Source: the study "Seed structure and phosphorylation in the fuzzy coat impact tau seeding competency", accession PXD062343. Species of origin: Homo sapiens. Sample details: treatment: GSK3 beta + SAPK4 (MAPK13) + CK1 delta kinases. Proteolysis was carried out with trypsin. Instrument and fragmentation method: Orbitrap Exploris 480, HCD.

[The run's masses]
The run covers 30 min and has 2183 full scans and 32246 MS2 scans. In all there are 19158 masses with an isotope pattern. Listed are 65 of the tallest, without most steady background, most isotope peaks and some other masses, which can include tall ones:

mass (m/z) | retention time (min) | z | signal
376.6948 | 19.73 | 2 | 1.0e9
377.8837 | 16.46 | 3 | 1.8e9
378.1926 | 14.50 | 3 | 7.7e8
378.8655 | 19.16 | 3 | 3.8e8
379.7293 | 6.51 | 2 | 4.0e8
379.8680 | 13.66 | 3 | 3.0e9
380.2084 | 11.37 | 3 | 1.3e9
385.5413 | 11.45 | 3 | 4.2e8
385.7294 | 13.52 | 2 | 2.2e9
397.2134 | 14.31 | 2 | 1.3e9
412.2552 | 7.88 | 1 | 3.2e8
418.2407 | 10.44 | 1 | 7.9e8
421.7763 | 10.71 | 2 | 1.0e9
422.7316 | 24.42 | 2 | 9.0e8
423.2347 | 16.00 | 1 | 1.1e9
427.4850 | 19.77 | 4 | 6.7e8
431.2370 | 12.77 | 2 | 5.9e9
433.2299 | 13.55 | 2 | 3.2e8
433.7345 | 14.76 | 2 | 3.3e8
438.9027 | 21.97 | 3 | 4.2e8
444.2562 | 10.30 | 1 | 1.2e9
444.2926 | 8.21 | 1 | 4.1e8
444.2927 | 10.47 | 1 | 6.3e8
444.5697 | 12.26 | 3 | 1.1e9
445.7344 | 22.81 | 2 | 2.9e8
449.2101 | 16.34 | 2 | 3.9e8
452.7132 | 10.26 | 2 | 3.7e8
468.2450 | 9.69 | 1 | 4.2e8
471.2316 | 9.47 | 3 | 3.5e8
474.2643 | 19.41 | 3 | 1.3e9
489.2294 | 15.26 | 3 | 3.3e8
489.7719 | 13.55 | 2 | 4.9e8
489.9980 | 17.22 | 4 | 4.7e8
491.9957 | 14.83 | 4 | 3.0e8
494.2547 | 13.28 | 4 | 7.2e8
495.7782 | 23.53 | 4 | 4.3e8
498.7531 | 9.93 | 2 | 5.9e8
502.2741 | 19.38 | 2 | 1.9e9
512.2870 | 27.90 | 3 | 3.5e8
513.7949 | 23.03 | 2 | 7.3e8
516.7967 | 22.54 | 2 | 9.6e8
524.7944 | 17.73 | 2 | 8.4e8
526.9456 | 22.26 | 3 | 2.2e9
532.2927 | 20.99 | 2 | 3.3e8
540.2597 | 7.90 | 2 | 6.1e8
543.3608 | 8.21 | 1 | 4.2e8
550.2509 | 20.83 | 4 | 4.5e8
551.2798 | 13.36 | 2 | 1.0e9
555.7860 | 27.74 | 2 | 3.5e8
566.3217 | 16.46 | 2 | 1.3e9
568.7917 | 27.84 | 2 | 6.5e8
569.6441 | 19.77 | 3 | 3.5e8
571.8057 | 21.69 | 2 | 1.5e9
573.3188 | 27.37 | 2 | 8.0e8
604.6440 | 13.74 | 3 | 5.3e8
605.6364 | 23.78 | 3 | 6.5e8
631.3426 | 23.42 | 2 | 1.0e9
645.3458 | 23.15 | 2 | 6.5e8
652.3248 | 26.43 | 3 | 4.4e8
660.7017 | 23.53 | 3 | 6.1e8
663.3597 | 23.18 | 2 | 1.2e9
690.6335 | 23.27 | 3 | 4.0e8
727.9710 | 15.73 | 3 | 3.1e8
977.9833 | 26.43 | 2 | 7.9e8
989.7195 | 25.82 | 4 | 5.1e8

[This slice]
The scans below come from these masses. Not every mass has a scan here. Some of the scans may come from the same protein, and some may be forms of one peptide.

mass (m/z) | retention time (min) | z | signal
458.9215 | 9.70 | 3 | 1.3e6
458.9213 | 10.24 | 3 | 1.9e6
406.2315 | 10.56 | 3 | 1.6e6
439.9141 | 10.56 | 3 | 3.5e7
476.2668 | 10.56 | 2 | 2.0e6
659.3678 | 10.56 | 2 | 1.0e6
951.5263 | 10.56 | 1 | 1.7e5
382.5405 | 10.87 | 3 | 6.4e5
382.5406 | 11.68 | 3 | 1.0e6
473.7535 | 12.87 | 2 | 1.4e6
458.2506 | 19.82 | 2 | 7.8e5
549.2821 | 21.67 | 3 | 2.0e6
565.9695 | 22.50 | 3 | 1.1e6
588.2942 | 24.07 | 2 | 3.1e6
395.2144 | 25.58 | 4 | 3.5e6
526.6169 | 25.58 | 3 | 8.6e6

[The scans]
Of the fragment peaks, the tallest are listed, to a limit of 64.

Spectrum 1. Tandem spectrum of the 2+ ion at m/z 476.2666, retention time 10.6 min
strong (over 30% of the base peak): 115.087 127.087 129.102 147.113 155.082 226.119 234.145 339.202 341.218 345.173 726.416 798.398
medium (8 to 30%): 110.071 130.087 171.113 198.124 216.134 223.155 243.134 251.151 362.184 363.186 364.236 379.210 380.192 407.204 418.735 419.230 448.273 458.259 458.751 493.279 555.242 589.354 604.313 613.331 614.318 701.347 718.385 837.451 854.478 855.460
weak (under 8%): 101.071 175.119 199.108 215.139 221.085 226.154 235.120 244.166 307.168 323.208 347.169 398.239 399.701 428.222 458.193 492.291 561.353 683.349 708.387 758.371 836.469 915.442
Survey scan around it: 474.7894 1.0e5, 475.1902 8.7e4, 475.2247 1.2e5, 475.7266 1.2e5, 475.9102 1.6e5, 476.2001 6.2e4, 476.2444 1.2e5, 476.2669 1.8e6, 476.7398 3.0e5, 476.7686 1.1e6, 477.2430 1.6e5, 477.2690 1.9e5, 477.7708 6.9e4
Assigned peaks: 101.071 imm. Q | 110.071 imm. H | 129.102 y1-H2O | 130.087 y1-NH3 | 147.113 y1 | 198.124 a2 | 215.139 int. IE-CO | 216.134 y2-H2O | 223.155 int. LH-CO | 226.119 b2 | 234.145 y2 | 243.134 int. IE | 251.151 int. LH | 307.168 y5 2+ | 339.202 b3 | 345.173 y3-H2O | 362.184 int. HIE-H2O | 363.186 y3 | 364.236 int. LHI | 379.210 int. QLH | 380.192 int. HIE | 418.735 y7-H2O 2+ | 419.230 y7-NH3 2+ | 458.259 y4-H2O | 492.291 int. QLHI | 493.279 int. LHIE | 613.331 y5 | 718.385 b6 | 726.416 y6 | 836.469 y7-H2O | 837.451 y7-NH3 | 854.478 y7
Possible peptides:
  PQLHIESK	firm
From: Casein kinase I isoform delta (CSNK1D, P48730) (or a close relative)

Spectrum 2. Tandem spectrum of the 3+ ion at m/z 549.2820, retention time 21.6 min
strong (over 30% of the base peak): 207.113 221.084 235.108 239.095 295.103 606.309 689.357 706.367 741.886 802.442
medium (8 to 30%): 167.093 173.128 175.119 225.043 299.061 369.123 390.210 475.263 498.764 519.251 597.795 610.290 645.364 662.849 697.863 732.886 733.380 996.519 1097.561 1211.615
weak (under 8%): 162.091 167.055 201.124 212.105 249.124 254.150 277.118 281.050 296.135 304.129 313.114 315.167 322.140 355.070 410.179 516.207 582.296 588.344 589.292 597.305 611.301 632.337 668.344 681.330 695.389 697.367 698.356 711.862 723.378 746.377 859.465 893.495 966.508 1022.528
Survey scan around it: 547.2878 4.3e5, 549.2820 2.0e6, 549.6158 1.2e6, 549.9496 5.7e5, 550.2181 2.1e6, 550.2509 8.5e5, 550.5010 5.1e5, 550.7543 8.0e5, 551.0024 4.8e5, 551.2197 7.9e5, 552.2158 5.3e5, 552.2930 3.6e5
Assigned peaks: 173.128 int. SI-CO | 175.119 y1 | 201.124 int. SI | 207.113 a2 | 235.108 b2 | 296.135 int. TH[Carbamidomethyl] | 304.129 b3-H2O | 315.167 int. SIN | 322.140 b3 | 390.210 y3 | 410.179 int. NTH[Carbamidomethyl] | 498.764 y8 2+ | 519.251 y4 | 597.305 y10-H2O 2+ | 597.795 y10-NH3 2+ | 606.309 y10 2+ | 632.337 y5 | 662.849 y11 2+ | 689.357 y6 | 697.367 y12-H2O 2+ | 697.863 y12-H2O 2+ iso1 | 706.367 y12 2+ | 732.886 y13-H2O 2+ | 733.380 y13-NH3 2+ | 741.886 y13 2+ | 802.442 y7 | 996.519 y8 | 1097.561 y9 | 1211.615 y10
Possible peptides:
  YASINTH[Carbamidomethyl]LGIEQSR	fair
From: Casein kinase I isoform delta (CSNK1D, P48730) (or a close relative), if the peptide is right

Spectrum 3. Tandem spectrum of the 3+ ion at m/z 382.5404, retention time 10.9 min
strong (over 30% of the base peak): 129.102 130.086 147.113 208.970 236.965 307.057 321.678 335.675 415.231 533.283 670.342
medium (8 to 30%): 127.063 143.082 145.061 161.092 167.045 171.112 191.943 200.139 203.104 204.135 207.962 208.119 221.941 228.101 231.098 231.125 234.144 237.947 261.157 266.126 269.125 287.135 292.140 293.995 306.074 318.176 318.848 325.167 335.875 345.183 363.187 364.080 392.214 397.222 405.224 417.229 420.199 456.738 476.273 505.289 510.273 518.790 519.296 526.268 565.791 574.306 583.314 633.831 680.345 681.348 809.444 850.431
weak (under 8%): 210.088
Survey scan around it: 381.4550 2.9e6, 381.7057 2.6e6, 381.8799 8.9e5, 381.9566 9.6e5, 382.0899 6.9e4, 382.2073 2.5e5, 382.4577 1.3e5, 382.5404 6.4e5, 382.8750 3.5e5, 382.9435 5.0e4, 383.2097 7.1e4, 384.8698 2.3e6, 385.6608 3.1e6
Against scan 1, the neutral mass is about 194.08 Da heavier. The peaks in common include that scan's y1, y2 and y3. Moved by the same mass: scan 1's b2 to 420.199 (b3 here), b3 to 533.283 (b4 here).
Assigned peaks: 129.102 y1-H2O | 130.086 y1-NH3 | 147.113 y1 | 234.144 y2 | 292.140 b2 | 335.675 b5 2+ | 363.187 y3 | 392.214 b6 2+ | 420.199 b3 | 456.738 b7 2+ | 476.273 y4 | 505.289 a4 | 533.283 b4 | 670.342 b5
Possible peptides:
  H[Carbamidomethyl]PQLHIESK	fair
  [Carbamidomethyl]-HPQLHIESK	speculative
The peaks do not settle the modification site.
From: Casein kinase I isoform delta (CSNK1D, P48730) (or a close relative), if the peptide is right

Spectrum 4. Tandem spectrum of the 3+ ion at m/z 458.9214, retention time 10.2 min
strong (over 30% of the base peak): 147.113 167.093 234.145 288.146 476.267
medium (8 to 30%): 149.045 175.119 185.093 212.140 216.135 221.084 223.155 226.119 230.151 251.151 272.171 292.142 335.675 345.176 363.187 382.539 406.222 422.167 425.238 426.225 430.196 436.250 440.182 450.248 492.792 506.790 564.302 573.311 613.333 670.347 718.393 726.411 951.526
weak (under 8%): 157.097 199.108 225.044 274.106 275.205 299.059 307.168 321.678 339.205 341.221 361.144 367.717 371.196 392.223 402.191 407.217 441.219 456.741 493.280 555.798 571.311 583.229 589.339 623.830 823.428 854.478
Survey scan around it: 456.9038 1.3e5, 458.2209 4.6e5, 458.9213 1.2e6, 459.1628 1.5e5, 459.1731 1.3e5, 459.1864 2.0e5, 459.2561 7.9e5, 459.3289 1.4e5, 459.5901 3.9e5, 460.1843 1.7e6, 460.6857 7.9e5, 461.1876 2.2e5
Compared with scan 1, this peptide measures about 423.22 Da heavier. Shared peaks include that scan's y1, y2, y3, y5, y5 2+, y6 and y7.
Assigned peaks: 147.113 y1 | 212.140 b2-H2O | 216.135 y2-H2O | 223.155 int. LH-CO | 226.119 int. PQ | 230.151 b2 | 234.145 y2 | 251.151 int. LH | 292.142 int. H[Carbamidomethyl]P | 307.168 y5 2+ | 339.205 int. PQL | 345.176 y3-H2O | 363.187 y3 | 382.539 y9 3+ | 406.222 b3-H2O | 425.238 y10 3+ | 450.248 b7 2+ | 476.267 y4 | 493.280 int. LHIE | 506.790 b8 2+ | 564.302 y9-H2O 2+ | 571.311 b9 2+ | 573.311 y9 2+ | 613.333 y5 | 718.393 int. PQLHIE | 726.411 y6 | 854.478 y7 | 951.526 y8
Possible peptides:
  TKH[Carbamidomethyl]PQLHIESK	good
From: Casein kinase I isoform delta (CSNK1D, P48730) (or a close relative)

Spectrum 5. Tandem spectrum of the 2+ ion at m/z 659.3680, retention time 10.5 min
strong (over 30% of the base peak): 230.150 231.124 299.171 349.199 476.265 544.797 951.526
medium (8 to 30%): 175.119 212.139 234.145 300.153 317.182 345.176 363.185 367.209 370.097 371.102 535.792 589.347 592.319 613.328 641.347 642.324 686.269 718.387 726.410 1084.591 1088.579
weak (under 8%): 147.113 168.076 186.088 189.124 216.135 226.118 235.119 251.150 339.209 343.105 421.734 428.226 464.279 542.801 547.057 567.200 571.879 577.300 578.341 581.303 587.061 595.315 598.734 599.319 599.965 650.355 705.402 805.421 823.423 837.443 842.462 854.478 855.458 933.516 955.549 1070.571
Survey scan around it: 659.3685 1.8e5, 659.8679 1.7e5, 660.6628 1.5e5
Compared with scan 4, this peptide measures about 57.02 Da lighter. Shared peaks include that scan's y1, y2, y3, y4, y5, y6, y7 and y8. Moved by the same mass, divided by the ion's charge: that scan's b7 2+ to 421.734, b9 2+ to 542.801, y9 2+ to 544.797.
Assigned peaks: 147.113 y1 | 212.139 b2-H2O | 216.135 y2-H2O | 226.118 int. PQ | 230.150 b2 | 234.145 y2 | 235.119 int. HP | 251.150 int. LH | 339.209 a3 | 345.176 y3-H2O | 349.199 b3-H2O | 363.185 y3 | 367.209 b3 | 421.734 b7 2+ | 476.265 y4 | 535.792 y9-H2O 2+ | 542.801 b9 2+ | 544.797 y9 2+ | 589.347 int. PQLHI | 592.319 b5 | 595.315 y5-H2O | 613.328 y5 | 650.355 p-H2O 2+ | 705.402 b6 | 718.387 int. PQLHIE | 726.410 y6 | 837.443 y7-NH3 | 842.462 b7 | 854.478 y7 | 933.516 y8-H2O | 951.526 y8 | 955.549 b8 | 1070.571 y9-H2O | 1084.591 b9 | 1088.579 y9
Possible peptides:
  TKHPQLHIESK	firm
From: Casein kinase I isoform delta (CSNK1D, P48730) (or a close relative)

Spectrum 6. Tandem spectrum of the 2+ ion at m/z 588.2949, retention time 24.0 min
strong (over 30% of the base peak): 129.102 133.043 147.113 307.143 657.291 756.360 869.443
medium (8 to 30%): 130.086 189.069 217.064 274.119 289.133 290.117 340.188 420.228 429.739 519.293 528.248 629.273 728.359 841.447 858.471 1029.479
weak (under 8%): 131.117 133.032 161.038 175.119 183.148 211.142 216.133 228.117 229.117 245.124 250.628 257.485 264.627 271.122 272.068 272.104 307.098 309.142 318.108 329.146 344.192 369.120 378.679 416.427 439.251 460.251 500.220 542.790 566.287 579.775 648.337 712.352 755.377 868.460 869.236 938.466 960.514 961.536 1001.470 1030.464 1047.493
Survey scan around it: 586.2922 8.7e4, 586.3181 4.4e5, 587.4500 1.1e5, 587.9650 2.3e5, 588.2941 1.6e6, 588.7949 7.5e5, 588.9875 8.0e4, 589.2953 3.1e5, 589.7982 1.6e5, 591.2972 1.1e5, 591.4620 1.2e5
Assigned peaks: 129.102 y1-H2O | 130.086 y1-NH3 | 133.043 imm. C(cam) | 147.113 y1 | 183.148 int. PI-CO | 189.069 a2 | 211.142 int. PI | 217.064 b2 | 229.117 int. EV | 274.119 int. LC[Carbamidomethyl] | 289.133 y2-H2O | 290.117 a3 | 307.143 y2 | 318.108 b3 | 340.188 int. PIE | 420.228 y3 | 429.739 y7 2+ | 519.293 y4 | 528.248 b5 | 579.775 p-NH3 2+ | 648.337 y5 | 657.291 b6 | 728.359 a7 | 756.360 b7 | 841.447 y7-NH3 | 858.471 y7 | 869.443 b8 | 1029.479 b9
Possible peptides:
  M[Oxidation]S[Dehydrated]TPIEVLC[Carbamidomethyl]K	fair
  M[Oxidation]ST[Dehydrated]PIEVLC[Carbamidomethyl]K	speculative
The peaks do not settle the modification site.
From: Casein kinase I isoform delta (CSNK1D, P48730) (or a close relative)

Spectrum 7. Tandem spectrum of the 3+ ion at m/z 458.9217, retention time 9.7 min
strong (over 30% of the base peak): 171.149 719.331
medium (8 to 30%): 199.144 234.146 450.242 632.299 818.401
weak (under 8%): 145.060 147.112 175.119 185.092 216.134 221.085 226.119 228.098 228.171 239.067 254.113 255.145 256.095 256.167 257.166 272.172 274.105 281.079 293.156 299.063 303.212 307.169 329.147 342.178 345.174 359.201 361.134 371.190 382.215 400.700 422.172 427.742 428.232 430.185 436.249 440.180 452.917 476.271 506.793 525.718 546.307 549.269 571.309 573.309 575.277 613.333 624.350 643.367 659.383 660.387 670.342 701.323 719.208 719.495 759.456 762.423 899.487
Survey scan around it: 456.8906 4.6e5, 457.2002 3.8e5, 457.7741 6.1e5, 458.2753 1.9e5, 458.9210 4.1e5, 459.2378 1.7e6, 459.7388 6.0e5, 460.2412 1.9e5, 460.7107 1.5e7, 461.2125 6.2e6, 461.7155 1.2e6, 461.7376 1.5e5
The same precursor as scan 4. Shared peaks include that scan's b8 2+, b9 2+, y1, y2, y4, y5, y5 2+ and y9 2+.
Assigned peaks: 147.112 y1 | 216.134 y2-H2O | 234.146 y2 | 307.169 y5 2+ | 345.174 y3-H2O | 427.742 y7 2+ | 450.242 b7 2+ | 452.917 p-H2O 3+ | 476.271 y4 | 506.793 b8 2+ | 571.309 b9 2+ | 573.309 y9 2+ | 613.333 y5 | 762.423 b6 | 899.487 b7
Possible peptides:
  TKH[Carbamidomethyl]PQLHIESK	fair
  TK[Carbamidomethyl]HPQLHIESK	speculative
The peaks do not settle the modification site.
From: Casein kinase I isoform delta (CSNK1D, P48730) (or a close relative), if the peptide is right

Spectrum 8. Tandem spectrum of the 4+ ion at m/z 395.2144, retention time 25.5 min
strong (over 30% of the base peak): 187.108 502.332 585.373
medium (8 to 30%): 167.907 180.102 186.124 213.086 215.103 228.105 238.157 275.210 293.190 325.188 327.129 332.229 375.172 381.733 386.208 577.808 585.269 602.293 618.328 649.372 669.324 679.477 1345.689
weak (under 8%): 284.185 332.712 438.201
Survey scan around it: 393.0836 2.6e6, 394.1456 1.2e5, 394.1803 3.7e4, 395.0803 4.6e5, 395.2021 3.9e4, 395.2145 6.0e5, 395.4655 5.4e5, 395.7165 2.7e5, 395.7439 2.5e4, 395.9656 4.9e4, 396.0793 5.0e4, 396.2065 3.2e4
Assigned peaks: 186.124 int. GK | 187.108 a2 | 213.086 int. PD | 215.103 b2 | 275.210 y2 | 293.190 y6-CH4SO 2+ | 325.188 y6 2+ | 327.129 int. PDN | 332.229 y3 | 375.172 int. M[Oxidation]GLG | 381.733 y7 2+ | 502.332 y5 | 585.373 y6-CH4SO | 618.328 y11 2+ | 649.372 y6 | 669.324 b6
Possible peptides:
  DVKPDNFLM[Oxidation]GLGKK	firm
From: Casein kinase I isoform delta (CSNK1D, P48730) (or a close relative)

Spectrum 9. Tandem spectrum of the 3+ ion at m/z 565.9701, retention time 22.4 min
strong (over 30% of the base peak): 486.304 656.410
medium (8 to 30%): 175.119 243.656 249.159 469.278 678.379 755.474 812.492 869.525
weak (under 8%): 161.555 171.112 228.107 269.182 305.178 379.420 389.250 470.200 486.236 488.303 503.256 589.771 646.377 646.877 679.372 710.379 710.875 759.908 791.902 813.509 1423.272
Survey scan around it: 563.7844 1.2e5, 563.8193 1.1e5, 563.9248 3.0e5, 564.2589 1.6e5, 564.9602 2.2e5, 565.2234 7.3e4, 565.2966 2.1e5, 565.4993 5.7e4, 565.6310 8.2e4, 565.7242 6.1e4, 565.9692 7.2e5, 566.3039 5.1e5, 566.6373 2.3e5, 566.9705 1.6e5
Assigned peaks: 171.112 int. GI | 175.119 y1 | 243.656 y4 2+ | 249.159 a2 | 389.250 y3 | 469.278 y4-NH3 | 486.304 y4 | 656.410 y6 | 678.379 y13-CH4SO 2+ | 710.379 y13 2+ | 710.875 y13 2+ iso1 | 755.474 y7 | 759.908 y14-CH4SO 2+ | 791.902 y14 2+ | 812.492 y8 | 869.525 y9
Possible peptides:
  IYKM[Oxidation]M[Oxidation]QGGVGIPTIR	firm
From: Casein kinase I isoform delta (CSNK1D, P48730)

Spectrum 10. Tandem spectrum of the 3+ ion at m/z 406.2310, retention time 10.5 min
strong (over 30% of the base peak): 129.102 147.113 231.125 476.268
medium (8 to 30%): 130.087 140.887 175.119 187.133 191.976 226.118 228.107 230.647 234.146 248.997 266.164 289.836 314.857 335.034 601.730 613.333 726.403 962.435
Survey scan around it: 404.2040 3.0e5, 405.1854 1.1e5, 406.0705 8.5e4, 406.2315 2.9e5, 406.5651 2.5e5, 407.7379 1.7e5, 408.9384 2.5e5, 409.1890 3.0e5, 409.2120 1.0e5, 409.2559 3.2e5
Relative to scan 5, this peptide measures about 101.05 Da lighter. The two peak together, so the shorter may have broken off the longer in the ion source. The peaks in common include scan 5's y1, y2, y4, y5 and y6. Shifted by that mass: scan 5's b3 to 266.164 (b2 here).
Assigned peaks: 129.102 y1-H2O | 130.087 y1-NH3 | 147.113 y1 | 234.146 y2 | 266.164 b2 | 476.268 y4 | 613.333 y5 | 726.403 y6
Possible peptides:
  KHPQLHIESK	firm
From: Casein kinase I isoform delta (CSNK1D, P48730) (or a close relative)

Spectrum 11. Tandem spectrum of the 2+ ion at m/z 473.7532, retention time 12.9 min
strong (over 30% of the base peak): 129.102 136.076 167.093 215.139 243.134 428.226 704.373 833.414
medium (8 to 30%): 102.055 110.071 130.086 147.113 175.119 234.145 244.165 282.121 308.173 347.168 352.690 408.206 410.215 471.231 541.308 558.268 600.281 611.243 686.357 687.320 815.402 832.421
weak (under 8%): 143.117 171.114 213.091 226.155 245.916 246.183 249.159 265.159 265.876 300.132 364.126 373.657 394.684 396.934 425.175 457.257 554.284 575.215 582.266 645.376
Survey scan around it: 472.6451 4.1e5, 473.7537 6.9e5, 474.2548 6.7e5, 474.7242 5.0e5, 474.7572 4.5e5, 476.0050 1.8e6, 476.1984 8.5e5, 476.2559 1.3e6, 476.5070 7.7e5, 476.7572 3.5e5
Assigned peaks: 102.055 imm. E | 110.071 imm. H | 129.102 y1-H2O | 130.086 y1-NH3 | 136.076 imm. Y | 147.113 y1 | 215.139 a2 | 234.145 y2 | 243.134 b2 | 282.121 int. H[Carbamidomethyl]S | 308.173 int. IH[Carbamidomethyl] | 352.690 y5 2+ | 408.206 y6-H2O 2+ | 410.215 y3-H2O | 428.226 y3 | 471.231 int. YIH[Carbamidomethyl] | 541.308 y4 | 558.268 int. YIH[Carbamidomethyl]S | 600.281 int. EYIH[Carbamidomethyl] | 686.357 y5-H2O | 704.373 y5 | 815.402 y6-H2O | 833.414 y6
Possible peptides:
  IEYIH[Carbamidomethyl]SK	good
From: Casein kinase I isoform delta (CSNK1D, P48730) (or a close relative)

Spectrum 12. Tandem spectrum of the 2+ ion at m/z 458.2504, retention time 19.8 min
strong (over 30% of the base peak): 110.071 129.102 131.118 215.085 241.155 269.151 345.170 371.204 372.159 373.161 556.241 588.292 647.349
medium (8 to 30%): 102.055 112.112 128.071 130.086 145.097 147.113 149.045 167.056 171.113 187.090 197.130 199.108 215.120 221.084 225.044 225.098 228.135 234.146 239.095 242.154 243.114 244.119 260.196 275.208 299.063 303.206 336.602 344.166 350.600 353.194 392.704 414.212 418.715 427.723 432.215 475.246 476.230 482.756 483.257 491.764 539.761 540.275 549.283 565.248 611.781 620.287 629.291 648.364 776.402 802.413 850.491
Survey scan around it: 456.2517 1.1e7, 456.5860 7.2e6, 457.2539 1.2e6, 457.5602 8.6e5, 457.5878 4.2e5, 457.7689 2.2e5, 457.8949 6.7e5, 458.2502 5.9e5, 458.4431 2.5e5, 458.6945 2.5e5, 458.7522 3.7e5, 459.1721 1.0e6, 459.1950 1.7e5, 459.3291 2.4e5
Assigned peaks: 102.055 imm. E | 110.071 imm. H | 112.112 a1 | 129.102 y1-H2O | 130.086 y1-NH3 | 147.113 y1 | 234.146 y2 | 241.155 a2 | 269.151 b2 | 353.194 y3-H2O | 371.204 y3 | 432.215 b3 | 647.349 y5 | 776.402 y6
Possible peptides:
  [Delta:H(2)C(2)]-IEYIHSK	good
From: Casein kinase I isoform delta (CSNK1D, P48730) (or a close relative)

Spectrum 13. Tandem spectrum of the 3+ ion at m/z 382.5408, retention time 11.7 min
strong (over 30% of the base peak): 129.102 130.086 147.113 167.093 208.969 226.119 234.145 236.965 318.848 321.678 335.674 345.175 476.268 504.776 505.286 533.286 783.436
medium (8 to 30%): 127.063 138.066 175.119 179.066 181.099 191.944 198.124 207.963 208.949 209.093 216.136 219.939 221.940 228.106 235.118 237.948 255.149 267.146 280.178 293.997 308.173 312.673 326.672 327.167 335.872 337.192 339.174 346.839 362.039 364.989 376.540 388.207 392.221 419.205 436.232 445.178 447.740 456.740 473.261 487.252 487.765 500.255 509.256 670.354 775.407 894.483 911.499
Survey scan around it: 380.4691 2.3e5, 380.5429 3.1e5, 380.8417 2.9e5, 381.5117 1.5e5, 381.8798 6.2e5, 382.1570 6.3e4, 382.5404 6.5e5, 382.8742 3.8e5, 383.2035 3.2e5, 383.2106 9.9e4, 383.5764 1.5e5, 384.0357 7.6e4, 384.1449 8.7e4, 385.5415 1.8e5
Assigned peaks: -
Possible peptides: no peptide assigned

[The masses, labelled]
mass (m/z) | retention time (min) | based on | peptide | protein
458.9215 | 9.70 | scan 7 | TKH[Carbamidomethyl]PQLHIESK (uncertain) | CSNK1D (or a close relative), if the peptide is right
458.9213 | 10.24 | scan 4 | TKH[Carbamidomethyl]PQLHIESK | CSNK1D (or a close relative)
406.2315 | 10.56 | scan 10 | KHPQLHIESK | CSNK1D (or a close relative)
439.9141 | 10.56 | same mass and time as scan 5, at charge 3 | TKHPQLHIESK | CSNK1D (or a close relative)
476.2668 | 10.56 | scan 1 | PQLHIESK | CSNK1D (or a close relative)
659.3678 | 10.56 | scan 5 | TKHPQLHIESK | CSNK1D (or a close relative)
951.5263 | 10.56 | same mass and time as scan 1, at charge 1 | PQLHIESK | CSNK1D (or a close relative)
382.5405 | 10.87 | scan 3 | H[Carbamidomethyl]PQLHIESK (uncertain) | CSNK1D (or a close relative), if the peptide is right
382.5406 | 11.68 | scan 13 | unknown | -
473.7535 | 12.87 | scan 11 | IEYIH[Carbamidomethyl]SK | CSNK1D (or a close relative)
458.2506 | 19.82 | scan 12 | [Delta:H(2)C(2)]-IEYIHSK | CSNK1D (or a close relative)
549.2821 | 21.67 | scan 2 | YASINTH[Carbamidomethyl]LGIEQSR (uncertain) | CSNK1D (or a close relative), if the peptide is right
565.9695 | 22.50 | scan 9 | IYKM[Oxidation]M[Oxidation]QGGVGIPTIR | CSNK1D
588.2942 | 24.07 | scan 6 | M[Oxidation]S[Dehydrated]TPIEVLC[Carbamidomethyl]K (site uncertain) | CSNK1D (or a close relative)
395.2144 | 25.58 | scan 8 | DVKPDNFLM[Oxidation]GLGKK | CSNK1D (or a close relative)
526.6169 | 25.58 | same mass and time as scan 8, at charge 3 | DVKPDNFLM[Oxidation]GLGKK | CSNK1D (or a close relative)

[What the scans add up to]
- Scans 1, 4, 5, 6, 8, 9, 10, 11 and 12: 7 peptides of Casein kinase I isoform delta (CSNK1D, P48730). These scans cover residues 44-69, 116-122, 128-141 and 233-242 of its 415 residues. 6 of the peptides could also come from a close relative. Scans 2, 3 and 7 may belong here too.